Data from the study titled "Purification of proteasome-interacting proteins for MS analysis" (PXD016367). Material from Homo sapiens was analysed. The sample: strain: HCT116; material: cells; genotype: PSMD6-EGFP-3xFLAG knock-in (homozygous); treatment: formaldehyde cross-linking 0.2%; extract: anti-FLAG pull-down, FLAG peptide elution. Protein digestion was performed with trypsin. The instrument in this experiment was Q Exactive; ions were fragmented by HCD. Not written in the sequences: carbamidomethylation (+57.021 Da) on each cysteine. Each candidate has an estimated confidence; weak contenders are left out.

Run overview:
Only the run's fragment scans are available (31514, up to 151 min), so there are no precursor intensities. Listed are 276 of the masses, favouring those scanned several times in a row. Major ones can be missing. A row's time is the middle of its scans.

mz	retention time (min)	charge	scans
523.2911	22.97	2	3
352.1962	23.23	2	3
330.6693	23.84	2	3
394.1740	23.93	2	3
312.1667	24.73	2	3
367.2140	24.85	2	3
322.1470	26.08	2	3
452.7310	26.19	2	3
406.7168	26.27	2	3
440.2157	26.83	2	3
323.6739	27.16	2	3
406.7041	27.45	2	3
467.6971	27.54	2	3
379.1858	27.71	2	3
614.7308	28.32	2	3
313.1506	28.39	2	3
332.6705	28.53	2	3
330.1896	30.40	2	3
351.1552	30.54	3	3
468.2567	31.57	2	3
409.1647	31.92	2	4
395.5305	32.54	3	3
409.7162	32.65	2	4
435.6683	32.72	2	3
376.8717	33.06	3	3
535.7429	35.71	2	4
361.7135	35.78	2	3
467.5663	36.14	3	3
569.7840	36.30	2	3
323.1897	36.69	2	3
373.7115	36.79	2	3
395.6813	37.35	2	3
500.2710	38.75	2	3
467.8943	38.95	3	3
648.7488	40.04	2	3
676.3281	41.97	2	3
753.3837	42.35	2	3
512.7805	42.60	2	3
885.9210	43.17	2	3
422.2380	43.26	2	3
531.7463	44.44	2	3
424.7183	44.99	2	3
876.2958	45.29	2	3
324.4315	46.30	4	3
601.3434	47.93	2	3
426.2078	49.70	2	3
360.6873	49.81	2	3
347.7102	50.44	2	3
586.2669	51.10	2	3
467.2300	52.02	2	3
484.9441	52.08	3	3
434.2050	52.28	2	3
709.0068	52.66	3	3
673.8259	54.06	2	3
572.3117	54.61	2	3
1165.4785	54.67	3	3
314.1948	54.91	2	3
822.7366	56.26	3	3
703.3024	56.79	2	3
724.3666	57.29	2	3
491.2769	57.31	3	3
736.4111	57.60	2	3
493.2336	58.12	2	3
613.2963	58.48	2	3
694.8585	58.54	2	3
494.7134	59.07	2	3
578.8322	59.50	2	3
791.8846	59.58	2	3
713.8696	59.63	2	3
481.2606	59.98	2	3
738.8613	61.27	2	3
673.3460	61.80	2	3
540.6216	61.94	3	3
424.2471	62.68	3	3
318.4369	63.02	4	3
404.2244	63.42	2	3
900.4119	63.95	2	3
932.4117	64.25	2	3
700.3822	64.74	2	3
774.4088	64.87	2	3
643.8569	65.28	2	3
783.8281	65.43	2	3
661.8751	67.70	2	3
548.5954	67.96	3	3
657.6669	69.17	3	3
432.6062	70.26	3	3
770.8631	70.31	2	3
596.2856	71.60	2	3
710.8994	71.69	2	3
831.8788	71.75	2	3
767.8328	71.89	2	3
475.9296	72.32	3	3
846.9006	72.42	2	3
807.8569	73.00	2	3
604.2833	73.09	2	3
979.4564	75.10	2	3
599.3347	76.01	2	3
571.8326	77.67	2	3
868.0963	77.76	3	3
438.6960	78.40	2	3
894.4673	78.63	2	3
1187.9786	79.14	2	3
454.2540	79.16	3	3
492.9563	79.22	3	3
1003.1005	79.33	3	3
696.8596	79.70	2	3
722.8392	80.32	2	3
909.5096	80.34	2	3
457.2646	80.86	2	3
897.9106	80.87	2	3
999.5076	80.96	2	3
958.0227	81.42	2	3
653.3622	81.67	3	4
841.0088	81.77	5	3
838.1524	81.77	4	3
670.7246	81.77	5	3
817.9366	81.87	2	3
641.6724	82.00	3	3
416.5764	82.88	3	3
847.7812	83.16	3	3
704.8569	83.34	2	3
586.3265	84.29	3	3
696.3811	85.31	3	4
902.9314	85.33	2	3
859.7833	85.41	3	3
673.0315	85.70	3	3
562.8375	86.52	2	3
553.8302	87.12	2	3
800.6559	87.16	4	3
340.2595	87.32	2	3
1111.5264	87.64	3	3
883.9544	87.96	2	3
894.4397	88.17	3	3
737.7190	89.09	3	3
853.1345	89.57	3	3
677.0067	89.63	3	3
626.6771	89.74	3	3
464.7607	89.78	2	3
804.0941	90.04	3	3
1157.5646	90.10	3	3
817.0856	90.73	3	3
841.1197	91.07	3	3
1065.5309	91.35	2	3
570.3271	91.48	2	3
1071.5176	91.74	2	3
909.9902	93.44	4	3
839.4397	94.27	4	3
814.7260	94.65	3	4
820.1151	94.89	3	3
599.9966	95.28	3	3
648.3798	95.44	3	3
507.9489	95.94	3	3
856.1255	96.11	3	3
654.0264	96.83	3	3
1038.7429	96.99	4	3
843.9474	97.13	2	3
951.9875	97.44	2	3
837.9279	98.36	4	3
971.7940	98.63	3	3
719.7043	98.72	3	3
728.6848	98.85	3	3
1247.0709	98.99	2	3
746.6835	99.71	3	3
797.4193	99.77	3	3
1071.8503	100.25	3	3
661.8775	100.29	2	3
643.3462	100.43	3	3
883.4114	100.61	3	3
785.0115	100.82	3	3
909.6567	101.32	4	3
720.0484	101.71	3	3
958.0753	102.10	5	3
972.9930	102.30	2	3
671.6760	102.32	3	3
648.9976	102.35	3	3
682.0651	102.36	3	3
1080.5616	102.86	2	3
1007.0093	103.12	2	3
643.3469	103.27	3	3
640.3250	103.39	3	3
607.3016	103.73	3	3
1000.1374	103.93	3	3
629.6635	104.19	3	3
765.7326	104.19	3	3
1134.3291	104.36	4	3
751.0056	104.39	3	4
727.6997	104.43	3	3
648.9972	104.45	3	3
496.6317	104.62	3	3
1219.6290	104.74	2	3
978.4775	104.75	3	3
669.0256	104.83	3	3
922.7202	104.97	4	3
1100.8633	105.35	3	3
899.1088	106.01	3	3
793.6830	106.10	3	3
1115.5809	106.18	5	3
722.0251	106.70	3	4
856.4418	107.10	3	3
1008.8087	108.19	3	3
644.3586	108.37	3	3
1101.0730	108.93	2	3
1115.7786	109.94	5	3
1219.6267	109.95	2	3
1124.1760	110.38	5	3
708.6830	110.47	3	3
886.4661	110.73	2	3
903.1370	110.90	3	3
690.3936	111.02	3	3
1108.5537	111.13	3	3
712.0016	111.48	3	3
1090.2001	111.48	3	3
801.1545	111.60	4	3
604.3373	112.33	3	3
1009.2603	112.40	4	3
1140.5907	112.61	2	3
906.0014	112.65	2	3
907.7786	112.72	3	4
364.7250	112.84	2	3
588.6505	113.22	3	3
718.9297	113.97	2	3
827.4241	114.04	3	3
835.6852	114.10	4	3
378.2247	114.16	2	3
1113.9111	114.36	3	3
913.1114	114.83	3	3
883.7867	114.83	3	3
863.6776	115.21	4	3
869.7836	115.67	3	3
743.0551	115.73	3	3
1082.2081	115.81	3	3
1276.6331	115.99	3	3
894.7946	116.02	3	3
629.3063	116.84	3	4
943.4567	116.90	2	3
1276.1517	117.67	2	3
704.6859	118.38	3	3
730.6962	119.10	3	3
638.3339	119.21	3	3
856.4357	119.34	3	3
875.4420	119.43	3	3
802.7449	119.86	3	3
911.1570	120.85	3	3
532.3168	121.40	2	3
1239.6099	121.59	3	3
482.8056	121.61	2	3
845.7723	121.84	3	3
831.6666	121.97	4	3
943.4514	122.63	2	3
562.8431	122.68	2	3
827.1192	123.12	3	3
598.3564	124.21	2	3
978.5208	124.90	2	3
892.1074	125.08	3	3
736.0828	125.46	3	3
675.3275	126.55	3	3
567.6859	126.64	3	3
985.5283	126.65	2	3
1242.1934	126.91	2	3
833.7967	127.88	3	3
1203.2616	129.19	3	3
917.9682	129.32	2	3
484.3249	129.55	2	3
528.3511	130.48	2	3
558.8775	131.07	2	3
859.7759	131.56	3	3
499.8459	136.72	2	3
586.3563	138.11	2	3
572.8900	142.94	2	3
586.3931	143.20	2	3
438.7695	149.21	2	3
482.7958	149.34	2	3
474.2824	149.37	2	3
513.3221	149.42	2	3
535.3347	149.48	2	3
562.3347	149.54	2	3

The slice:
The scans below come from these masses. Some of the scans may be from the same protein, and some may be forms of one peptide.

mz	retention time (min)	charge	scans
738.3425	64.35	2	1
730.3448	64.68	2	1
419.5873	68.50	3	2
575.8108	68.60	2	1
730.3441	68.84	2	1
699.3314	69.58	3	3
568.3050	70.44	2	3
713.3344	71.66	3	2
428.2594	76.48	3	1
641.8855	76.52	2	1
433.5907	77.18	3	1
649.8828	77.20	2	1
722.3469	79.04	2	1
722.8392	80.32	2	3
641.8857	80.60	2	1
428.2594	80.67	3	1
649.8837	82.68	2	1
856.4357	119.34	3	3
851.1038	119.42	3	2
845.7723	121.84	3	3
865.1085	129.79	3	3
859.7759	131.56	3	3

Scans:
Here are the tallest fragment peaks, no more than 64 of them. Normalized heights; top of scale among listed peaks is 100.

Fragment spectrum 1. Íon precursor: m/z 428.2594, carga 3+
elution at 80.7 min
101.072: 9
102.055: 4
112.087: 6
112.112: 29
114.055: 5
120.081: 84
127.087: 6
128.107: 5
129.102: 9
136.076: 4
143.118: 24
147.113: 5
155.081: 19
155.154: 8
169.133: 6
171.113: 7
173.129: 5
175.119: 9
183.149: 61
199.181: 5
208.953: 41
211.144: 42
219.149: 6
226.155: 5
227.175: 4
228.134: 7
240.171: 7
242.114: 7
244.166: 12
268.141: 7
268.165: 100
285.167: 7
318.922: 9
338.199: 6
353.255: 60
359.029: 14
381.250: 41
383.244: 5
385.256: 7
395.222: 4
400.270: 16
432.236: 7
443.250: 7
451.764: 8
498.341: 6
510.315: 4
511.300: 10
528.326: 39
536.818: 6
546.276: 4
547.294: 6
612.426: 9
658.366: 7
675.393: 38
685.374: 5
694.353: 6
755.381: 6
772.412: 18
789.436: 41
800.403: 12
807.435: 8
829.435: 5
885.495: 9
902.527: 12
Ions assigned: 147.113 = y1 +K | 244.166 = y2 +P | 400.270 = y3 +R | 528.326 = y4 +Q | 675.393 = y5 +F | 338.199 = y5++ | 789.436 = y6 +N | 395.222 = y6++ | 902.527 = y7 +I | 451.764 = y7++ | 536.818 = y9++ +GI | 211.144 = b2 +[Delta:H(2)C(2)]-LA | 268.165 = b3 +G | 381.250 = b4 +I | 129.102 = y1-H2O | 226.155 = y2-H2O | 383.244 = y3-NH3 | 510.315 = y4-H2O | 511.300 = y4-NH3 | 658.366 = y5-NH3 | 772.412 = y6-NH3 | 885.495 = y7-NH3 | 443.250 = y7-NH3++ | 112.112 = a1 | 183.149 = a2 | 240.171 = a3 | 353.255 = a4 | 143.118 = internal-GI-CO | 171.113 = internal-GI | 199.181 = internal-II-CO | 227.175 = internal-II | 228.134 = internal-IN | 285.167 = internal-QR | 432.236 = internal-FQR | 546.276 = internal-NFQR | 101.072 = Imm-Q | 112.087 = Imm-R-NH3 | 120.081 = Imm-F
Rank 1: [Delta:H(2)C(2)]-LAGIINFQRPK
Match confidence: fairly high, 90%

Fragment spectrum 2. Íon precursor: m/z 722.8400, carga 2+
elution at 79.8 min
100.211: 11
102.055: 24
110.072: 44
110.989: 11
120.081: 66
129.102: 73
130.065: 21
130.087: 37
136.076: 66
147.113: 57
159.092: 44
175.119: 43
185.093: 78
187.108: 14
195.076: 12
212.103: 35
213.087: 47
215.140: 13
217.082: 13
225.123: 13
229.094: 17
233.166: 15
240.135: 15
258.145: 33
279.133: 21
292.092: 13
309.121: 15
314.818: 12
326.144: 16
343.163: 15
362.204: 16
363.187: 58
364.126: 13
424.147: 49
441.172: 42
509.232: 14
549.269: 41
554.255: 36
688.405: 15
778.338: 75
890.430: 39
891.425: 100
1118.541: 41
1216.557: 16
Ions assigned: 147.113 = y1 +K | 363.187 = y3 +SQ[Deamidated] | 549.269 = y4 +W | 778.338 = y6 +ND | 891.425 = y7 +L | 1118.541 = y9 +NL | 213.087 = b2 +DP | 441.172 = b4 +NN | 554.255 = b5 +L | 129.102 = y1-H2O | 130.087 = y1-NH3 | 258.145 = y2-H2O | 195.076 = b2-H2O | 309.121 = b3-H2O | 424.147 = b4-NH3 | 185.093 = a2 | 212.103 = internal-PN | 217.082 = internal-SQ[Deamidated] | 229.094 = internal-NN | 326.144 = internal-PNN | 343.163 = internal-LND | 159.092 = Imm-W
Rank 1: DPNNLLNDWSQ[Deamidated]K
Match confidence: fairly high, 90%

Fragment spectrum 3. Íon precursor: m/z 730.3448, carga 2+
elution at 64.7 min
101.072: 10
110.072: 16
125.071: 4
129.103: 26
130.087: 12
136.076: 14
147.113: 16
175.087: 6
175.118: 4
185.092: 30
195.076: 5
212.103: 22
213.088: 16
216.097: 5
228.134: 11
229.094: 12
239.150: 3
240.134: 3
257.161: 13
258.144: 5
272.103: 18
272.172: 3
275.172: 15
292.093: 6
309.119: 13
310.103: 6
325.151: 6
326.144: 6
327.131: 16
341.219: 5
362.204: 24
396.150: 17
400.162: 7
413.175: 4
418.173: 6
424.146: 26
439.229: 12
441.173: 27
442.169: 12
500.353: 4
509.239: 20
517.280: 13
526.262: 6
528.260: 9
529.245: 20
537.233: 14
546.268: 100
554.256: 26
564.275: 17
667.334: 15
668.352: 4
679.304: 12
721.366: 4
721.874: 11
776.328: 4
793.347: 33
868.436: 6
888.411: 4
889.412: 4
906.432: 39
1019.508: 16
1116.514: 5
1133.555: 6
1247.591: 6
Relative to scan 2, the neutral mass is about 15.01 Da heavier. The peaks in common include that scan's b2, b4, b5 and y1. Moved by the same mass: scan 2's y4 to 564.275, y6 to 793.347, y7 to 906.432, y9 to 1133.555.
Ions assigned: 147.113 = y1 +K | 275.172 = y2 +Q | 362.204 = y3 +S | 564.275 = y4 +W[Oxidation] | 679.304 = y5 +D | 793.347 = y6 +N | 906.432 = y7 +L | 1019.508 = y8 +L | 1133.555 = y9 +N | 1247.591 = y10 +N | 213.088 = b2 +DP | 327.131 = b3 +N | 441.173 = b4 +N | 554.256 = b5 +L | 667.334 = b6 +L | 129.103 = y1-H2O | 130.087 = y1-NH3 | 257.161 = y2-H2O | 258.144 = y2-NH3 | 546.268 = y4-H2O | 776.328 = y6-NH3 | 888.411 = y7-H2O | 889.412 = y7-NH3 | 195.076 = b2-H2O | 309.119 = b3-H2O | 310.103 = b3-NH3 | 424.146 = b4-NH3 | 537.233 = b5-NH3 | 185.092 = a2 | 413.175 = a4 | 526.262 = a5 | 212.103 = internal-PN | 216.097 = internal-SQ | 228.134 = internal-NL | 229.094 = internal-NN | 326.144 = internal-PNN | 341.219 = internal-NLL | 400.162 = internal-W[Oxidation]SQ-H2O | 418.173 = internal-W[Oxidation]SQ | 439.229 = internal-PNNL | 101.072 = Imm-Q
Rank 1: DPNNLLNDW[Oxidation]SQK
Match confidence: fairly high, 90%

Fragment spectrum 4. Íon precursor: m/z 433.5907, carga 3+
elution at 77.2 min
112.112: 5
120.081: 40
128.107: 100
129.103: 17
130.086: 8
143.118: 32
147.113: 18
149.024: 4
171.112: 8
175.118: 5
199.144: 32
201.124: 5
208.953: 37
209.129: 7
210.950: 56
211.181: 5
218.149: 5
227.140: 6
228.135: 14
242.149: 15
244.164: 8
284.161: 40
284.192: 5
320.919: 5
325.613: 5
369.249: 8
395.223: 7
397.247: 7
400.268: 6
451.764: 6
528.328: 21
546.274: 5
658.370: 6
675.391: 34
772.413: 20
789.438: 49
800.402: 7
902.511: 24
Compared with scan 1, this peptide measures about 15.99 Da heavier. Shared peaks include scan 1's y2, y3, y4, y5, y6, y6++, y7 and y7++. Moved by the same mass: scan 1's b2 to 227.140, b3 to 284.161, b4 to 397.247.
Ions assigned: 147.113 = y1 +K | 244.164 = y2 +P | 400.268 = y3 +R | 528.328 = y4 +Q | 675.391 = y5 +F | 789.438 = y6 +N | 395.223 = y6++ | 902.511 = y7 +I | 451.764 = y7++ | 227.140 = b2 +[Acetyl]-LA | 284.161 = b3 +G | 397.247 = b4 +I | 129.103 = y1-H2O | 130.086 = y1-NH3 | 658.370 = y5-NH3 | 772.413 = y6-NH3 | 209.129 = b2-H2O | 128.107 = a1 | 199.144 = a2 | 369.249 = a4 | 143.118 = internal-GI-CO | 171.112 = internal-GI | 228.135 = internal-IN | 242.149 = internal-AGI | 120.081 = Imm-F
Rank 1: [Acetyl]-LAGIINFQRPK
Match confidence: fairly high, 90%

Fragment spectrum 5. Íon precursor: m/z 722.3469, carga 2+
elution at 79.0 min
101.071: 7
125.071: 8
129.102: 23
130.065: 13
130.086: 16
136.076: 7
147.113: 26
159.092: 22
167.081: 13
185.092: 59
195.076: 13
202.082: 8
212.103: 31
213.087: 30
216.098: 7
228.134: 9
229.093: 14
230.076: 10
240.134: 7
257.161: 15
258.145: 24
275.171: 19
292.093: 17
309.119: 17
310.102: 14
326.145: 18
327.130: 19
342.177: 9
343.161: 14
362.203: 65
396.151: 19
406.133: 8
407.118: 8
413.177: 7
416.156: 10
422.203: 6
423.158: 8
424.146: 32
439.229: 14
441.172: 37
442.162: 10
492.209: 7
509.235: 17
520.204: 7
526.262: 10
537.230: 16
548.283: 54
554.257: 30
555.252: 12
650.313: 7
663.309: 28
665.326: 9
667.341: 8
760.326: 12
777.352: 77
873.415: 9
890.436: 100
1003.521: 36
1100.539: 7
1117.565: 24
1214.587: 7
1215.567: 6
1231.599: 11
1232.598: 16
Relative to scan 2, the neutral mass is about 0.99 Da lighter. The peaks in common include that scan's b2, b4, b5 and y1. Moved by the same mass: scan 2's y3 to 362.203, y4 to 548.283, y6 to 777.352, y7 to 890.436, y9 to 1117.565.
Ions assigned: 147.113 = y1 +K | 275.171 = y2 +Q | 362.203 = y3 +S | 548.283 = y4 +W | 663.309 = y5 +D | 777.352 = y6 +N | 890.436 = y7 +L | 1003.521 = y8 +L | 1117.565 = y9 +N | 1231.599 = y10 +N | 213.087 = b2 +DP | 327.130 = b3 +N | 441.172 = b4 +N | 554.257 = b5 +L | 667.341 = b6 +L | 129.102 = y1-H2O | 130.086 = y1-NH3 | 257.161 = y2-H2O | 258.145 = y2-NH3 | 760.326 = y6-NH3 | 873.415 = y7-NH3 | 1100.539 = y9-NH3 | 1214.587 = y10-NH3 | 195.076 = b2-H2O | 309.119 = b3-H2O | 310.102 = b3-NH3 | 423.158 = b4-H2O | 424.146 = b4-NH3 | 537.230 = b5-NH3 | 650.313 = b6-NH3 | 185.092 = a2 | 413.177 = a4 | 526.262 = a5 | 202.082 = internal-ND-CO | 212.103 = internal-PN | 216.098 = internal-SQ | 228.134 = internal-NL | 229.093 = internal-NN | 230.076 = internal-ND | 326.145 = internal-PNN | 342.177 = internal-NNL | 343.161 = internal-LND | 416.156 = internal-NDW | 439.229 = internal-PNNL | 101.071 = Imm-Q | 159.092 = Imm-W | 1232.598 = y10 M+1
Rank 1: DPNNLLNDWSQK
Match confidence: high, 99%

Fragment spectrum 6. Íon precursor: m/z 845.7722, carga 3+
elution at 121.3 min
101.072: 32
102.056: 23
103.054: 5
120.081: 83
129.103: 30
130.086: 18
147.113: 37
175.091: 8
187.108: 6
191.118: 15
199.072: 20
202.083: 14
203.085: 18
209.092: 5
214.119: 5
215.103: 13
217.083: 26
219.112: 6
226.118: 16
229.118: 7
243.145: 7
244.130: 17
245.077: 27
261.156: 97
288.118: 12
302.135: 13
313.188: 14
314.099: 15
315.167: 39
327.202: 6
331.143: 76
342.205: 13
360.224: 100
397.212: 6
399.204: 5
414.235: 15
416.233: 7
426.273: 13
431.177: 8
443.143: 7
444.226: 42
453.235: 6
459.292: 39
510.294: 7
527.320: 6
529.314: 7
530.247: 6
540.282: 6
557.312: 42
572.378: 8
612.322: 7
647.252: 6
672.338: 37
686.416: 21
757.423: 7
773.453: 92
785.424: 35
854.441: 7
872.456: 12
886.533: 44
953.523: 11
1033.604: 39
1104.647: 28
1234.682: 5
Ions assigned: 147.113 = y1 +K | 261.156 = y2 +N | 360.224 = y3 +V | 459.292 = y4 +V | 572.378 = y5 +L | 686.416 = y6 +N | 773.453 = y7 +S | 886.533 = y8 +L | 1033.604 = y9 +F | 1104.647 = y10 +A | 203.085 = b2 +MA | 331.143 = b3 +Q | 444.226 = b4 +L | 557.312 = b5 +L | 672.338 = b6 +D | 785.424 = b7 +L | 872.456 = b8 +S | 129.103 = y1-H2O | 130.086 = y1-NH3 | 243.145 = y2-H2O | 244.130 = y2-NH3 | 540.282 = b5-NH3 | 854.441 = b8-H2O | 175.091 = a2 | 416.233 = a4 | 529.314 = a5 | 757.423 = a7 | 187.108 = internal-SV | 191.118 = internal-AF-CO | 199.072 = internal-ES-H2O | 202.083 = internal-SN | 214.119 = internal-VN | 215.103 = internal-VD | 217.083 = internal-ES | 219.112 = internal-AF | 229.118 = internal-LD | 245.077 = internal-DE | 288.118 = internal-SEA | 302.135 = internal-SVD | 313.188 = internal-AQL | 315.167 = internal-LSN | 327.202 = internal-NLV | 342.205 = internal-LLD | 414.235 = internal-SNLV | 426.273 = internal-AQLL | 431.177 = internal-SVDE | 101.072 = Imm-Q | 102.056 = Imm-E | 120.081 = Imm-F
Rank 1: MAQLLDLSVDESEAFLSNLVVNK
Match confidence: high, 99%

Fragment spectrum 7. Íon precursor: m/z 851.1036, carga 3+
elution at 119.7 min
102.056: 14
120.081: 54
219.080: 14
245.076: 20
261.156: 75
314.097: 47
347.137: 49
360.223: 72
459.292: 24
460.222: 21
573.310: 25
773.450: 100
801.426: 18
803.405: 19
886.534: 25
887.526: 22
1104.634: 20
Relative to scan 6, this peptide measures about 15.99 Da heavier. The peaks in common include scan 6's y2, y3, y4, y7, y8 and y10. Shifted by that mass: that scan's b2 to 219.080, b3 to 347.137, b4 to 460.222, b5 to 573.310.
Ions assigned: 261.156 = y2 +NK | 360.223 = y3 +V | 459.292 = y4 +V | 773.450 = y7 +SNL | 886.534 = y8 +L | 1104.634 = y10 +AF | 219.080 = b2 +M[Oxidation]A | 347.137 = b3 +Q | 460.222 = b4 +L | 573.310 = b5 +L | 245.076 = internal-DE | 102.056 = Imm-E | 120.081 = Imm-F
Rank 1: M[Oxidation]AQLLDLSVDESEAFLSNLVVNK
Match confidence: high, 99%

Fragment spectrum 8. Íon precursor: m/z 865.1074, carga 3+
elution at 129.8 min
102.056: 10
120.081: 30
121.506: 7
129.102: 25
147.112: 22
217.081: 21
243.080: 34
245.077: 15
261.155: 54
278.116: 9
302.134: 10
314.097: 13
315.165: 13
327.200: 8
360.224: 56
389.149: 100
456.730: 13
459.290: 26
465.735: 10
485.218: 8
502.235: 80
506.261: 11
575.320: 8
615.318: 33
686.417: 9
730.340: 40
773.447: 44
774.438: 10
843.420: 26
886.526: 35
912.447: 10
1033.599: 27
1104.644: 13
Against scan 7, this peptide measures about 42.01 Da heavier. The peaks in common include that scan's y2, y3, y4, y7, y8 and y10. Moved by the same mass: scan 7's b3 to 389.149, b4 to 502.235, b5 to 615.318.
Ions assigned: 147.112 = y1 +K | 261.155 = y2 +N | 360.224 = y3 +V | 459.290 = y4 +V | 686.417 = y6 +NL | 773.447 = y7 +S | 886.526 = y8 +L | 1033.599 = y9 +F | 1104.644 = y10 +A | 389.149 = b3 +[Acetyl]-M[Oxidation]AQ | 502.235 = b4 +L | 615.318 = b5 +L | 730.340 = b6 +D | 843.420 = b7 +L | 129.102 = y1-H2O | 243.080 = b2-H2O | 912.447 = b8-H2O | 217.081 = internal-ES | 245.077 = internal-DE | 302.134 = internal-SVD | 315.165 = internal-LSN | 327.200 = internal-NLV | 102.056 = Imm-E | 120.081 = Imm-F
Rank 1: [Acetyl]-M[Oxidation]AQLLDLSVDESEAFLSNLVVNK
Match confidence: fairly high, 90%

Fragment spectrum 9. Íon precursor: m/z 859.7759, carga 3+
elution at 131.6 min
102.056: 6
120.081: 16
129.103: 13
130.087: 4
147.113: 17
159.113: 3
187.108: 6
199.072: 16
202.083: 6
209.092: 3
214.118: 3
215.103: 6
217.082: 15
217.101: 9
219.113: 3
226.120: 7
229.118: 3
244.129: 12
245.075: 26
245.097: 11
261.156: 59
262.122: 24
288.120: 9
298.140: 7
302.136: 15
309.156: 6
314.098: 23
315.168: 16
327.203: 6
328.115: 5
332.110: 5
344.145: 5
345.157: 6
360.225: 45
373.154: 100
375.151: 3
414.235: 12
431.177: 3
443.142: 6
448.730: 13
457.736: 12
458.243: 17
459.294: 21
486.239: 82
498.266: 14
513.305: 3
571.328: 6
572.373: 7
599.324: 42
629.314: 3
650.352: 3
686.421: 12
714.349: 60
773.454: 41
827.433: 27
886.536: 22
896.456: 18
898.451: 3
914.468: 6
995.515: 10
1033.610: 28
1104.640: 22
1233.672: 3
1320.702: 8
Against scan 7, the neutral mass is about 26.02 Da heavier. The peaks in common include that scan's y2, y3, y4, y7, y8 and y10. Moved by the same mass: scan 7's b2 to 245.097, b3 to 373.154, b4 to 486.239, b5 to 599.324.
Ions assigned: 147.113 = y1 +K | 261.156 = y2 +N | 360.225 = y3 +V | 459.294 = y4 +V | 572.373 = y5 +L | 686.421 = y6 +N | 773.454 = y7 +S | 886.536 = y8 +L | 1033.610 = y9 +F | 1104.640 = y10 +A | 245.097 = b2 +[Delta:H(2)C(2)]-M[Oxidation]A | 373.154 = b3 +Q | 486.239 = b4 +L | 599.324 = b5 +L | 714.349 = b6 +D | 827.433 = b7 +L | 914.468 = b8 +S | 129.103 = y1-H2O | 130.087 = y1-NH3 | 244.129 = y2-NH3 | 309.156 = b3-CH4SO | 650.352 = b6-CH4SO | 896.456 = b8-H2O | 995.515 = b9-H2O | 217.101 = a2 | 345.157 = a3 | 458.243 = a4 | 571.328 = a5 | 159.113 = internal-SV-CO | 187.108 = internal-SV | 199.072 = internal-ES-H2O | 202.083 = internal-SN | 214.118 = internal-VN | 215.103 = internal-VD | 217.082 = internal-ES | 219.113 = internal-AF | 229.118 = internal-LD | 245.075 = internal-DE | 288.120 = internal-SEA | 302.136 = internal-SVD | 314.098 = internal-DES-H2O | 315.168 = internal-LSN | 327.203 = internal-NLV | 332.110 = internal-DES | 344.145 = internal-VDE | 414.235 = internal-SNLV | 431.177 = internal-SVDE | 102.056 = Imm-E | 120.081 = Imm-F
Rank 1: [Delta:H(2)C(2)]-M[Oxidation]AQLLDLSVDESEAFLSNLVVNK
Match confidence: fairly high, 90%

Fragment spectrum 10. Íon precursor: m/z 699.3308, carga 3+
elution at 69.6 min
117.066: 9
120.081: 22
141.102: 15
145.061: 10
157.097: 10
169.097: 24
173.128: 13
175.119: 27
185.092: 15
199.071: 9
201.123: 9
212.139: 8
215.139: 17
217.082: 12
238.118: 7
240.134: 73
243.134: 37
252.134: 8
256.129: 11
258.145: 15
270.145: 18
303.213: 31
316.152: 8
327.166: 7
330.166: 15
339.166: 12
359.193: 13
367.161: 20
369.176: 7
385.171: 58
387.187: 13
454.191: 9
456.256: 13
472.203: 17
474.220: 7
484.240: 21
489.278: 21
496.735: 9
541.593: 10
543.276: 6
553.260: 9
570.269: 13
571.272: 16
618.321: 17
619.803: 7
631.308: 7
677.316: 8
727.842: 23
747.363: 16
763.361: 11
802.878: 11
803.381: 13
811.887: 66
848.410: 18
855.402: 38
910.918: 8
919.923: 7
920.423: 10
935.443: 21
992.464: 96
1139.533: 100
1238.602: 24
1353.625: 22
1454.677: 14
Ions assigned: 175.119 = y1 +R | 303.213 = y2 +K | 489.278 = y4 +GE | 618.321 = y5 +E | 747.363 = y6 +E | 848.410 = y7 +T | 935.443 = y8 +S | 992.464 = y9 +G | 496.735 = y9++ | 1139.533 = y10 +F | 570.269 = y10++ | 1238.602 = y11 +V | 619.803 = y11++ | 1353.625 = y12 +D | 677.316 = y12++ | 1454.677 = y13 +T | 727.842 = y13++ | 763.361 = y14++ +A | 811.887 = y15++ +P | 855.402 = y16++ +S | 919.923 = y17++ +E | 145.061 = b2 +GS | 258.145 = b3 +L | 387.187 = b4 +E | 474.220 = b5 +S | 571.272 = b6 +P | 802.878 = y15-H2O++ | 910.918 = y17-H2O++ | 240.134 = b3-H2O | 369.176 = b4-H2O | 553.260 = b6-H2O | 117.066 = a2 | 359.193 = a4 | 543.276 = a6 | 141.102 = internal-PA-CO | 157.097 = internal-SP-CO | 169.097 = internal-PA | 173.128 = internal-SL-CO | 185.092 = internal-SP | 199.071 = internal-ES-H2O | 201.123 = internal-SL | 215.139 = internal-LE-CO | 217.082 = internal-ES | 238.118 = internal-SPA-H2O | 243.134 = internal-LE | 252.134 = internal-PAT-H2O | 256.129 = internal-SPA | 270.145 = internal-PAT | 316.152 = internal-TDV | 330.166 = internal-SLE | 385.171 = internal-ESPA | 484.240 = internal-PATDV | 631.308 = internal-PATDVF | 120.081 = Imm-F | 803.381 = y15-H2O++ M+1 | 920.423 = y17++ M+1
Rank 1: GSLESPATDVFGSTEEGEKR
Match confidence: high, 99%

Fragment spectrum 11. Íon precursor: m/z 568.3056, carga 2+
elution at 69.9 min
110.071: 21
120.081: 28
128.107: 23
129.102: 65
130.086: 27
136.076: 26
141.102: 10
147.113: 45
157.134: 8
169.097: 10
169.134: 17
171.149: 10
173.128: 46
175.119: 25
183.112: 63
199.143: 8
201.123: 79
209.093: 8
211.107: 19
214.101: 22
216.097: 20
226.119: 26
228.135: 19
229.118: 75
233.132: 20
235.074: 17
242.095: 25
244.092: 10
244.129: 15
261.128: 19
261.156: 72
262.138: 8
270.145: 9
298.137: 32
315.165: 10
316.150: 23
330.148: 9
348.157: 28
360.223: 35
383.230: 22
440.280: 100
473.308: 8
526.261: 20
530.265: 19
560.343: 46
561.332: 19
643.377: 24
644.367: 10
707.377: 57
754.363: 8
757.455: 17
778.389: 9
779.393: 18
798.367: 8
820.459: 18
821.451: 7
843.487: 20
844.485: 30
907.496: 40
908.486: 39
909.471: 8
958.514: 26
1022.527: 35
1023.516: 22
Ions assigned: 147.113 = y1 +K | 261.156 = y2 +N | 360.223 = y3 +V | 473.308 = y4 +L | 560.343 = y5 +S | 707.377 = y6 +M[Oxidation] | 820.459 = y7 +L | 907.496 = y8 +S | 1022.527 = y9 +N[Deamidated] | 229.118 = b2 +LN[Deamidated] | 316.150 = b3 +S | 129.102 = y1-H2O | 130.086 = y1-NH3 | 244.129 = y2-NH3 | 643.377 = y6-CH4SO | 958.514 = y9-CH4SO | 211.107 = b2-H2O | 298.137 = b3-H2O | 201.123 = a2 | 330.148 = internal-SLM[Oxidation]-H2O | 348.157 = internal-SLM[Oxidation]
Rank 1: LN[Deamidated]SLM[Oxidation]SLVNK
Match confidence: high, 98%

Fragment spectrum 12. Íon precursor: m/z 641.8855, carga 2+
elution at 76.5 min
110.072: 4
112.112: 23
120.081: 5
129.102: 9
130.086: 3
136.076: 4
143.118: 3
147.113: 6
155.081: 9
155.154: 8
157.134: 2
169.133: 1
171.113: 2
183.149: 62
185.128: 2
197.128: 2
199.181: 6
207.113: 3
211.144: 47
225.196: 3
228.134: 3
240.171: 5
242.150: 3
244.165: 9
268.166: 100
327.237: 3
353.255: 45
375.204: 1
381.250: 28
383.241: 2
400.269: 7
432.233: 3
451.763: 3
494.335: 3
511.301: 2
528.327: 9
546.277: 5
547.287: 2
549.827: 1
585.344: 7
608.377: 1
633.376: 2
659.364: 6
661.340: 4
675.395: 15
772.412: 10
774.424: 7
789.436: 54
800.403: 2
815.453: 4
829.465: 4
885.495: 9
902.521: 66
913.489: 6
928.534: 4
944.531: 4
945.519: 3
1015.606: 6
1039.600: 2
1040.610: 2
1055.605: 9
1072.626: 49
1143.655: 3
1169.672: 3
Ions assigned: 147.113 = y1 +K | 244.165 = y2 +P | 400.269 = y3 +R | 528.327 = y4 +Q | 675.395 = y5 +F | 789.436 = y6 +N | 902.521 = y7 +I | 451.763 = y7++ | 1015.606 = y8 +I | 1072.626 = y9 +G | 1143.655 = y10 +A | 211.144 = b2 +[Delta:H(2)C(2)]-LA | 268.166 = b3 +G | 381.250 = b4 +I | 494.335 = b5 +I | 608.377 = b6 +N | 1039.600 = b9 +FQR | 129.102 = y1-H2O | 130.086 = y1-NH3 | 383.241 = y3-NH3 | 511.301 = y4-NH3 | 772.412 = y6-NH3 | 885.495 = y7-NH3 | 1055.605 = y9-NH3 | 112.112 = a1 | 183.149 = a2 | 240.171 = a3 | 353.255 = a4 | 633.376 = parent-NH3++ | 143.118 = internal-GI-CO | 171.113 = internal-GI | 228.134 = internal-IN | 242.150 = internal-AGI | 375.204 = internal-INF | 432.233 = internal-FQR | 546.277 = internal-NFQR | 120.081 = Imm-F | 1040.610 = b9 M+1
Rank 1: [Delta:H(2)C(2)]-LAGIINFQRPK
Match confidence: very low, 35%
Also possible: another sequence or form - medium, 65%

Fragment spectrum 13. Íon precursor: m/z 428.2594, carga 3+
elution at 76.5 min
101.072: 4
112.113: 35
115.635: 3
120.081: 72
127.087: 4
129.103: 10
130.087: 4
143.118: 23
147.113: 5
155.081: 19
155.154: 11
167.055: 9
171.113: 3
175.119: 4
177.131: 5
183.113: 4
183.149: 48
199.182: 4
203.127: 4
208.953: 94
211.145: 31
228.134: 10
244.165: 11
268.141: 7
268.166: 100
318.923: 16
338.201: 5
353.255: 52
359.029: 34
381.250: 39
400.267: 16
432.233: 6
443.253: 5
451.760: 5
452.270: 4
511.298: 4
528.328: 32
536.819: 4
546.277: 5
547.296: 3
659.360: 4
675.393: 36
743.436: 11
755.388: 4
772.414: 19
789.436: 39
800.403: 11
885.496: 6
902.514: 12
The same precursor as scan 1, but 4 min earlier. Recurring here: scan 1's y3, y4, y5, y5++, y6, y7, y7++ and y9++.
Ions assigned: 147.113 = y1 +K | 244.165 = y2 +P | 400.267 = y3 +R | 528.328 = y4 +Q | 675.393 = y5 +F | 338.201 = y5++ | 789.436 = y6 +N | 902.514 = y7 +I | 451.760 = y7++ | 536.819 = y9++ +GI | 211.145 = b2 +[Delta:H(2)C(2)]-LA | 268.166 = b3 +G | 381.250 = b4 +I | 129.103 = y1-H2O | 130.087 = y1-NH3 | 511.298 = y4-NH3 | 772.414 = y6-NH3 | 885.496 = y7-NH3 | 443.253 = y7-NH3++ | 112.113 = a1 | 183.149 = a2 | 353.255 = a4 | 143.118 = internal-GI-CO | 171.113 = internal-GI | 228.134 = internal-IN | 432.233 = internal-FQR | 546.277 = internal-NFQR | 101.072 = Imm-Q | 120.081 = Imm-F
Rank 1: [Delta:H(2)C(2)]-LAGIINFQRPK
Match confidence: fairly high, 90%

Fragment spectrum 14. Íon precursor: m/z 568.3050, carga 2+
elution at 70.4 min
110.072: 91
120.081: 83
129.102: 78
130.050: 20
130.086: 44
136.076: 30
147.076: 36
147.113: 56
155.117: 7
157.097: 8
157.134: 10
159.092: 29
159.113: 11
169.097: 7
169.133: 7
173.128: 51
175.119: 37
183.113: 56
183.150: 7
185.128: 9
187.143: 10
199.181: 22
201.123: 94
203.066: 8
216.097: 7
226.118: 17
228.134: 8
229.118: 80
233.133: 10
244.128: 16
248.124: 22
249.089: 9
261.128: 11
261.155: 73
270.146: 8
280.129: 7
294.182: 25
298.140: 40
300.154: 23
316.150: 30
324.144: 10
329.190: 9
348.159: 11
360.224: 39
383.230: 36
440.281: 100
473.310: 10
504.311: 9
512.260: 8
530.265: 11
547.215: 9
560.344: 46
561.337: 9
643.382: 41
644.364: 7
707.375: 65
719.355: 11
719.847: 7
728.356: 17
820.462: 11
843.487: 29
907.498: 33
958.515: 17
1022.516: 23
The same precursor as scan 11. Shared peaks include scan 11's y2, y3, y4, y5, y6, y7, y8 and y9.
Ions assigned: 147.113 = y1 +K | 261.155 = y2 +N | 360.224 = y3 +V | 473.310 = y4 +L | 560.344 = y5 +S | 707.375 = y6 +M[Oxidation] | 820.462 = y7 +L | 907.498 = y8 +S | 1022.516 = y9 +N[Deamidated] | 229.118 = b2 +LN[Deamidated] | 316.150 = b3 +S | 129.102 = y1-H2O | 130.086 = y1-NH3 | 244.128 = y2-NH3 | 643.382 = y6-CH4SO | 843.487 = y8-CH4SO | 958.515 = y9-CH4SO | 298.140 = b3-H2O | 201.123 = a2 | 348.159 = internal-SLM[Oxidation]
Rank 1: LN[Deamidated]SLM[Oxidation]SLVNK
Match confidence: high, 99%

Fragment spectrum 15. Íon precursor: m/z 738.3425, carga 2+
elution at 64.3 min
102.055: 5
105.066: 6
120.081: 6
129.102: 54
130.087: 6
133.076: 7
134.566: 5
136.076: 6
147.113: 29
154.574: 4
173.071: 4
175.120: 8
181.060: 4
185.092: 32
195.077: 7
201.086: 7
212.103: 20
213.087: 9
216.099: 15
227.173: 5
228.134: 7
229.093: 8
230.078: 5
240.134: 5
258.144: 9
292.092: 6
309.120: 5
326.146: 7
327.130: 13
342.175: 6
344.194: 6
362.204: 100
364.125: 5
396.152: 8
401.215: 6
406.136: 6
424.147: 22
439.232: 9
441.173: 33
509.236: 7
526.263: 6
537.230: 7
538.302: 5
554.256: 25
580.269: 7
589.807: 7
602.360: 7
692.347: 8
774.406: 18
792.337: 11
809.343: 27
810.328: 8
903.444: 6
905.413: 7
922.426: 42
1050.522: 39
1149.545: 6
Against scan 5, the neutral mass is about 31.99 Da heavier. Recurring here: that scan's b2, b3, b4, b5, y1 and y3. Moved by the same mass: that scan's y4 to 580.269, y6 to 809.343, y7 to 922.426, y9 to 1149.545.
Ions assigned: 147.113 = y1 +K | 362.204 = y3 +SQ | 580.269 = y4 +W[Dioxidation] | 809.343 = y6 +ND | 922.426 = y7 +L | 1149.545 = y9 +NL | 213.087 = b2 +DP | 327.130 = b3 +N | 441.173 = b4 +N | 554.256 = b5 +L | 129.102 = y1-H2O | 130.087 = y1-NH3 | 258.144 = y2-NH3 | 344.194 = y3-H2O | 195.077 = b2-H2O | 309.120 = b3-H2O | 424.147 = b4-NH3 | 537.230 = b5-NH3 | 185.092 = a2 | 526.263 = a5 | 212.103 = internal-PN | 216.099 = internal-SQ | 227.173 = internal-LL | 228.134 = internal-NL | 229.093 = internal-NN | 230.078 = internal-ND | 326.146 = internal-PNN | 342.175 = internal-NNL | 439.232 = internal-PNNL
Rank 1: DPNNLLNDW[Dioxidation]SQK
Match confidence: fairly high, 90%

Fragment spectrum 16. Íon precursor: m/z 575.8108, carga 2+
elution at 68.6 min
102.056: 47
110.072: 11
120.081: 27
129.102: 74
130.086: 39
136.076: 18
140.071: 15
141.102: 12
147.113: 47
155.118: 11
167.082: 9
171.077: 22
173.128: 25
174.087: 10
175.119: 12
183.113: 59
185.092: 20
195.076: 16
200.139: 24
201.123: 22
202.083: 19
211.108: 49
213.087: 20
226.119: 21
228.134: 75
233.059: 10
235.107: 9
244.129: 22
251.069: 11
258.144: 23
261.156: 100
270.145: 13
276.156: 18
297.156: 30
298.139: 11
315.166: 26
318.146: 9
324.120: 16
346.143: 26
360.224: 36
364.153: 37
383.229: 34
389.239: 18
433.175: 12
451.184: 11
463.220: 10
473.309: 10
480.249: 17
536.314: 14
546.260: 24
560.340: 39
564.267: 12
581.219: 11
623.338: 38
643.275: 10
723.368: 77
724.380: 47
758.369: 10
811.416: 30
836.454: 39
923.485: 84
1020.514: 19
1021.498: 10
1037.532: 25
Compared with scan 11, the neutral mass is about 15.01 Da heavier. Shared peaks include that scan's y1, y2, y3, y4 and y5. Moved by the same mass: scan 11's y9 to 1037.532.
Ions assigned: 147.113 = y1 +K | 261.156 = y2 +N | 360.224 = y3 +V | 473.309 = y4 +L | 560.340 = y5 +S | 723.368 = y6 +M[Dioxidation] | 836.454 = y7 +L | 923.485 = y8 +S | 1037.532 = y9 +N | 228.134 = b2 +LN | 315.166 = b3 +S | 129.102 = y1-H2O | 130.086 = y1-NH3 | 244.129 = y2-NH3 | 211.108 = b2-NH3 | 297.156 = b3-H2O | 298.139 = b3-NH3 | 200.139 = a2 | 173.128 = internal-SL-CO | 174.087 = internal-NS-CO | 183.113 = internal-SL-H2O | 201.123 = internal-SL | 202.083 = internal-NS | 233.059 = internal-M[Dioxidation]S-H2O | 251.069 = internal-M[Dioxidation]S | 346.143 = internal-SLM[Dioxidation]-H2O | 364.153 = internal-SLM[Dioxidation] | 451.184 = internal-SLM[Dioxidation]S | 463.220 = internal-M[Dioxidation]SLV
Rank 1: LNSLM[Dioxidation]SLVNK
Match confidence: fairly high, 90%

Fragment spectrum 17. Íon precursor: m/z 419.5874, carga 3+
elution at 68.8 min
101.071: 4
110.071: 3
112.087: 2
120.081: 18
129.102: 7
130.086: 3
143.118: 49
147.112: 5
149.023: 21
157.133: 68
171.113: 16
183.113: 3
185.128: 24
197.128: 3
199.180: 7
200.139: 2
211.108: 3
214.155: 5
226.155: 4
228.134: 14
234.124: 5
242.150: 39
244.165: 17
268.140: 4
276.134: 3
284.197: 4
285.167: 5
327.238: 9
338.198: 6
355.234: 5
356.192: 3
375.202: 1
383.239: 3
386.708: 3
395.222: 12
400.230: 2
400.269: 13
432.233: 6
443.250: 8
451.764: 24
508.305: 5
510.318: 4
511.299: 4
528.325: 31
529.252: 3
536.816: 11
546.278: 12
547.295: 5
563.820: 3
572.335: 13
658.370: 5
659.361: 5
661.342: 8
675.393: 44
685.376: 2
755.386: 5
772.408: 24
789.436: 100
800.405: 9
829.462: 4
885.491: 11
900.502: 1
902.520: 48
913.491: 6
Relative to scan 1, the neutral mass is about 26.02 Da lighter. Shared peaks include scan 1's y4, y5, y5++, y6, y6++, y7, y7++ and y9++. Shifted by that mass: that scan's b2 to 185.128, b3 to 242.150, b4 to 355.234.
Ions assigned: 147.112 = y1 +K | 244.165 = y2 +P | 400.269 = y3 +R | 528.325 = y4 +Q | 675.393 = y5 +F | 338.198 = y5++ | 789.436 = y6 +N | 395.222 = y6++ | 902.520 = y7 +I | 451.764 = y7++ | 508.305 = y8++ +I | 536.816 = y9++ +G | 572.335 = y10++ +A | 185.128 = b2 +LA | 242.150 = b3 +G | 355.234 = b4 +I | 129.102 = y1-H2O | 130.086 = y1-NH3 | 226.155 = y2-H2O | 383.239 = y3-NH3 | 511.299 = y4-NH3 | 658.370 = y5-NH3 | 772.408 = y6-NH3 | 386.708 = y6-NH3++ | 885.491 = y7-NH3 | 443.250 = y7-NH3++ | 563.820 = y10-NH3++ | 157.133 = a2 | 214.155 = a3 | 327.238 = a4 | 143.118 = internal-GI-CO | 171.113 = internal-GI | 200.139 = internal-IN-CO | 228.134 = internal-IN | 276.134 = internal-FQ | 284.197 = internal-GII | 285.167 = internal-QR | 375.202 = internal-INF | 432.233 = internal-FQR | 546.278 = internal-NFQR | 101.071 = Imm-Q | 112.087 = Imm-R-NH3 | 120.081 = Imm-F
Rank 1: LAGIINFQRPK
Match confidence: high, 99%

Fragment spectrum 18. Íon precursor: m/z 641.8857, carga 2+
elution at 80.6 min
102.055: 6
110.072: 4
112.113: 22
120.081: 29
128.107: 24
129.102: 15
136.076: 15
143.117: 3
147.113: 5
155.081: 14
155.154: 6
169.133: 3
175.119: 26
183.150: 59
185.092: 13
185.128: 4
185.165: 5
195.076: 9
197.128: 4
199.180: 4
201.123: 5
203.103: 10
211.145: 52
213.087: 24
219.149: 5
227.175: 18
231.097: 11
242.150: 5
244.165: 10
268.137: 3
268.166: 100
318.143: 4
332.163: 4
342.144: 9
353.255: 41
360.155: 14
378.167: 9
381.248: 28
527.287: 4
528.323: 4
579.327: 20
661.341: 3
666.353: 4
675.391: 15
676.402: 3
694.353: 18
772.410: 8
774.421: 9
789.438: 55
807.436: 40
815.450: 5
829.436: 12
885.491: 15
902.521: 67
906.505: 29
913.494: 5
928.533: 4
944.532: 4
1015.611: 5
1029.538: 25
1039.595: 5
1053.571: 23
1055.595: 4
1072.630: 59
Same neutral mass as scan 1, in a different charge state and at about the same time. The peaks in common include scan 1's b3, b4, y1, y2, y4, y5, y6 and y7.
Ions assigned: 147.113 = y1 +K | 244.165 = y2 +P | 528.323 = y4 +QR | 675.391 = y5 +F | 789.438 = y6 +N | 902.521 = y7 +I | 1015.611 = y8 +I | 1072.630 = y9 +G | 211.145 = b2 +[Delta:H(2)C(2)]-LA | 268.166 = b3 +G | 381.248 = b4 +I | 1039.595 = b9 | 129.102 = y1-H2O | 772.410 = y6-NH3 | 885.491 = y7-NH3 | 1055.595 = y9-NH3 | 112.113 = a1 | 183.150 = a2 | 353.255 = a4 | 199.180 = internal-II-CO | 227.175 = internal-II | 242.150 = internal-AGI | 120.081 = Imm-F
Rank 1: [Delta:H(2)C(2)]-LAGIINFQRPK
Match confidence: medium, 75%
Also possible: another sequence or form - very low, 25%

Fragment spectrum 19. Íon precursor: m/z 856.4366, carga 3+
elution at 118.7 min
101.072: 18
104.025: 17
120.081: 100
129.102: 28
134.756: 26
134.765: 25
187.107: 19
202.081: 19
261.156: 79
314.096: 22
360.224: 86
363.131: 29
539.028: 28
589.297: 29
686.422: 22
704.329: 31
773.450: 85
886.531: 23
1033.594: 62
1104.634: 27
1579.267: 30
Ions assigned: 261.156 = y2 +NK | 360.224 = y3 +V | 686.422 = y6 +NLV | 773.450 = y7 +S | 886.531 = y8 +L | 1033.594 = y9 +F | 1104.634 = y10 +A | 363.131 = b3 +M[Dioxidation]AQ | 589.297 = b5 +LL | 704.329 = b6 +D | 129.102 = y1-H2O | 187.107 = internal-SV | 202.081 = internal-SN | 101.072 = Imm-Q | 120.081 = Imm-F
Rank 1: M[Dioxidation]AQLLDLSVDESEAFLSNLVVNK
Match confidence: low, 40%
Also possible: another sequence or form - low, 60%

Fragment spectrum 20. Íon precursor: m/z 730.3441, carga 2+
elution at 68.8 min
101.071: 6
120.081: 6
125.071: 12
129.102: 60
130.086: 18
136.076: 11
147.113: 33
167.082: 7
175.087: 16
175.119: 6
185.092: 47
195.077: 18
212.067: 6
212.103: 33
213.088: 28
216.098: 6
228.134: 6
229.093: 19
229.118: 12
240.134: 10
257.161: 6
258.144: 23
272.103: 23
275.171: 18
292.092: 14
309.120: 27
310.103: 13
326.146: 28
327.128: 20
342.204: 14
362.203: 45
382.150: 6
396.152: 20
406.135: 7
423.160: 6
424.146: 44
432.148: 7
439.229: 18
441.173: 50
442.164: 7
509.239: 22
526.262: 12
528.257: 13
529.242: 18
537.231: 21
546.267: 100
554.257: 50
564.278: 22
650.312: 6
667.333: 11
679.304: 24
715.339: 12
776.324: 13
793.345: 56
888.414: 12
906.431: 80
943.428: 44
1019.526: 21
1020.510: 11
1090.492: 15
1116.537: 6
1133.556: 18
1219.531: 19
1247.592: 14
Same precursor as scan 3, but 4 min later. Shared peaks include that scan's y2, y3, y4, y5, y6, y7, y9 and y10.
Ions assigned: 147.113 = y1 +K | 275.171 = y2 +Q | 362.203 = y3 +S | 564.278 = y4 +W[Oxidation] | 679.304 = y5 +D | 793.345 = y6 +N | 906.431 = y7 +L | 1133.556 = y9 +NL | 1247.592 = y10 +N | 213.088 = b2 +DP | 327.128 = b3 +N | 441.173 = b4 +N | 554.257 = b5 +L | 129.102 = y1-H2O | 130.086 = y1-NH3 | 257.161 = y2-H2O | 258.144 = y2-NH3 | 546.267 = y4-H2O | 776.324 = y6-NH3 | 888.414 = y7-H2O | 1116.537 = y9-NH3 | 195.077 = b2-H2O | 309.120 = b3-H2O | 310.103 = b3-NH3 | 423.160 = b4-H2O | 424.146 = b4-NH3 | 537.231 = b5-NH3 | 650.312 = b6-NH3 | 185.092 = a2 | 526.262 = a5 | 212.103 = internal-PN | 216.098 = internal-SQ | 228.134 = internal-NL | 229.093 = internal-NN | 326.146 = internal-PNN | 432.148 = internal-NDW[Oxidation] | 439.229 = internal-PNNL | 101.071 = Imm-Q
Rank 1: DPNNLLNDW[Oxidation]SQK
Match confidence: fairly high, 90%

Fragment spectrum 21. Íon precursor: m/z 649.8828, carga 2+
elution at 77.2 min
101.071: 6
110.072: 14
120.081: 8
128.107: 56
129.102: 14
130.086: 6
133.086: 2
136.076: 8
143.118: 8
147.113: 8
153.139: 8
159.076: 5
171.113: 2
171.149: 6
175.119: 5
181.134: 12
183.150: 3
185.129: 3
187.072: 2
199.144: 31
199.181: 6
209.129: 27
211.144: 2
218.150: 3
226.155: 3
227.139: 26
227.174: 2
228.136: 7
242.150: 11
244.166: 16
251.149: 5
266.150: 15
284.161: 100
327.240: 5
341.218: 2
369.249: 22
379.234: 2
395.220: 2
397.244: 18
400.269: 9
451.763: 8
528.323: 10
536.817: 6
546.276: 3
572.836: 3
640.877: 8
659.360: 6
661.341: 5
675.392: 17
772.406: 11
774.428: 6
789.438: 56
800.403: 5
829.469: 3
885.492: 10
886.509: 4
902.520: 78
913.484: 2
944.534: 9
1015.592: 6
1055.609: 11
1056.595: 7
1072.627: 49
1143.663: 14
Same neutral mass as scan 4, in a different charge state and at about the same time. The peaks in common include that scan's y2, y3, y4, y5, y6, y6++, y7 and y7++.
Ions assigned: 147.113 = y1 +K | 244.166 = y2 +P | 400.269 = y3 +R | 528.323 = y4 +Q | 675.392 = y5 +F | 789.438 = y6 +N | 395.220 = y6++ | 902.520 = y7 +I | 451.763 = y7++ | 1072.627 = y9 +GI | 536.817 = y9++ | 1143.663 = y10 +A | 227.139 = b2 +[Acetyl]-LA | 284.161 = b3 +G | 397.244 = b4 +I | 1055.609 = b9 | 129.102 = y1-H2O | 130.086 = y1-NH3 | 226.155 = y2-H2O | 772.406 = y6-NH3 | 885.492 = y7-NH3 | 209.129 = b2-H2O | 266.150 = b3-H2O | 379.234 = b4-H2O | 128.107 = a1 | 199.144 = a2 | 369.249 = a4 | 640.877 = parent-H2O++ | 143.118 = internal-GI-CO | 171.113 = internal-GI | 199.181 = internal-II-CO | 227.174 = internal-II | 228.136 = internal-IN | 242.150 = internal-AGI | 341.218 = internal-IIN | 546.276 = internal-NFQR | 101.071 = Imm-Q | 120.081 = Imm-F
Rank 1: [Acetyl]-LAGIINFQRPK
Match confidence: fairly high, 85%
Also possible: another sequence or form - very low, 15%

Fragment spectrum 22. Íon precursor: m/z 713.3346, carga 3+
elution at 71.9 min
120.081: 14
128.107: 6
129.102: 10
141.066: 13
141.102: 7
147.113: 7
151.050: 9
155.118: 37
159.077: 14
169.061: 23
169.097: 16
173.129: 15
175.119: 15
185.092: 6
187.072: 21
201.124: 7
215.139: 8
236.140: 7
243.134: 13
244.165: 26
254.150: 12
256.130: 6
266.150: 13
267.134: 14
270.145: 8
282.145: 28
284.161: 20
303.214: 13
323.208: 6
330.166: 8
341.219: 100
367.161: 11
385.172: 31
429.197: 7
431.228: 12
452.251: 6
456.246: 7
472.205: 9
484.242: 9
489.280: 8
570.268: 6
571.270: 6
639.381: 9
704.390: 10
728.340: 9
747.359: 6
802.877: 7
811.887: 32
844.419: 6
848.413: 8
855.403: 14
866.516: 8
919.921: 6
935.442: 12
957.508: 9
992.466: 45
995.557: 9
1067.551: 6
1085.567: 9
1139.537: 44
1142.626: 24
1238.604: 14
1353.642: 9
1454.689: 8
Against scan 10, this peptide measures about 42.01 Da heavier. Shared peaks include that scan's y10, y10++, y11, y12, y13, y15++, y16++ and y17++. Moved by the same mass: that scan's b2 to 187.072, b4 to 429.197.
Ions assigned: 175.119 = y1 +R | 303.214 = y2 +K | 489.280 = y4 +GE | 747.359 = y6 +EE | 848.413 = y7 +T | 935.442 = y8 +S | 992.466 = y9 +G | 1139.537 = y10 +F | 570.268 = y10++ | 1238.604 = y11 +V | 1353.642 = y12 +D | 1454.689 = y13 +T | 811.887 = y15++ +PA | 855.403 = y16++ +S | 919.921 = y17++ +E | 187.072 = b2 +[Acetyl]-GS | 429.197 = b4 +LE | 236.140 = y4-H2O++ | 802.877 = y15-H2O++ | 169.061 = b2-H2O | 282.145 = b3-H2O | 159.077 = a2 | 256.130 = internal-SPA | 270.145 = internal-PAT | 330.166 = internal-SLE | 385.172 = internal-ESPA | 484.242 = internal-PATDV | 120.081 = Imm-F
Rank 1: [Acetyl]-GSLESPATDVFGSTEEGEKR
Match confidence: fairly high, 85%
Also possible: another sequence or form - very low, 15%

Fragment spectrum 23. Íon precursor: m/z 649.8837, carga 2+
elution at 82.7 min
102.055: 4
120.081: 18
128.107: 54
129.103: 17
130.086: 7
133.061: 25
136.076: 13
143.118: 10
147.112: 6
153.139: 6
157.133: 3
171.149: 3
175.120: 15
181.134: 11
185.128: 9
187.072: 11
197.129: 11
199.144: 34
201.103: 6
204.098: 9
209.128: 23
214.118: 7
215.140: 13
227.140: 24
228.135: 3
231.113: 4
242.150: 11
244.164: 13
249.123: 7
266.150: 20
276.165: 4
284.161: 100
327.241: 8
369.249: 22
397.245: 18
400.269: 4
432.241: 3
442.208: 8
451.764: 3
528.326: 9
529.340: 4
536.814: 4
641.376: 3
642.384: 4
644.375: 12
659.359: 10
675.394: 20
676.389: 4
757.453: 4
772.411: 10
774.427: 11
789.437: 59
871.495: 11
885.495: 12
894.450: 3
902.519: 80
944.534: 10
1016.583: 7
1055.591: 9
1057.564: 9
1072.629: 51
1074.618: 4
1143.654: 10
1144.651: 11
Same precursor as scan 21, but 5 min later. The peaks in common include scan 21's y4, y5, y6, y7, y7++, y9, y9++ and y10.
Ions assigned: 147.112 = y1 +K | 244.164 = y2 +P | 400.269 = y3 +R | 528.326 = y4 +Q | 675.394 = y5 +F | 789.437 = y6 +N | 902.519 = y7 +I | 451.764 = y7++ | 1072.629 = y9 +GI | 536.814 = y9++ | 1143.654 = y10 +A | 227.140 = b2 +[Acetyl]-LA | 284.161 = b3 +G | 397.245 = b4 +I | 1055.591 = b9 | 129.103 = y1-H2O | 130.086 = y1-NH3 | 772.411 = y6-NH3 | 885.495 = y7-NH3 | 209.128 = b2-H2O | 266.150 = b3-H2O | 128.107 = a1 | 199.144 = a2 | 369.249 = a4 | 641.376 = parent-NH3++ | 228.135 = internal-IN | 242.150 = internal-AGI | 120.081 = Imm-F | 1144.651 = y10 M+1
Rank 1: [Acetyl]-LAGIINFQRPK
Match confidence: fairly high, 85%
Also possible: another sequence or form - very low, 15%

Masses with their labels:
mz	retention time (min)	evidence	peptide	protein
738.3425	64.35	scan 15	DPNNLLNDW[Dioxidation]SQK	PSMD12
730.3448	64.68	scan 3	DPNNLLNDW[Oxidation]SQK	PSMD12
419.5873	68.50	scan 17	LAGIINFQRPK	PSMD12
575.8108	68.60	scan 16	LNSLM[Dioxidation]SLVNK	PSMD12
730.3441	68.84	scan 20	DPNNLLNDW[Oxidation]SQK	PSMD12
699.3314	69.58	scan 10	GSLESPATDVFGSTEEGEKR	PSMD12
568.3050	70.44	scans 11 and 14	LN[Deamidated]SLM[Oxidation]SLVNK	PSMD12
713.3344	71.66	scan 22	[Acetyl]-GSLESPATDVFGSTEEGEKR	PSMD12
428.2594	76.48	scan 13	[Delta:H(2)C(2)]-LAGIINFQRPK	PSMD12
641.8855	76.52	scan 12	[Delta:H(2)C(2)]-LAGIINFQRPK (only a guess)	PSMD12, if the peptide is right
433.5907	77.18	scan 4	[Acetyl]-LAGIINFQRPK	PSMD12
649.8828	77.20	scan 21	[Acetyl]-LAGIINFQRPK	PSMD12
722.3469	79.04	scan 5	DPNNLLNDWSQK	PSMD12
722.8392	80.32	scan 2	DPNNLLNDWSQ[Deamidated]K	PSMD12
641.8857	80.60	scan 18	[Delta:H(2)C(2)]-LAGIINFQRPK (uncertain)	PSMD12, if the peptide is right
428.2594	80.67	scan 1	[Delta:H(2)C(2)]-LAGIINFQRPK	PSMD12
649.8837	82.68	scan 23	[Acetyl]-LAGIINFQRPK	PSMD12
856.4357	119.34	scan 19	M[Dioxidation]AQLLDLSVDESEAFLSNLVVNK (only a guess)	PSMD12, if the peptide is right
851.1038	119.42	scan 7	M[Oxidation]AQLLDLSVDESEAFLSNLVVNK	PSMD12
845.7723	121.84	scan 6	MAQLLDLSVDESEAFLSNLVVNK	PSMD12
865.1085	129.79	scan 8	[Acetyl]-M[Oxidation]AQLLDLSVDESEAFLSNLVVNK	PSMD12
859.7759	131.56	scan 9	[Delta:H(2)C(2)]-M[Oxidation]AQLLDLSVDESEAFLSNLVVNK	PSMD12

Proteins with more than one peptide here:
- Scans 1, 2, 3, 4, 5, 6, 7, 8, 9, 10, 11, 13, 14, 15, 16, 17, 20, 21, 22 and 23: 5 peptides of 26S proteasome non-ATPase regulatory subunit 12 (PSMD12, O00232). These scans cover residues 331-350, 378-400 and 409-441 of its 456 residues. Scans 12, 18 and 19 may belong here too.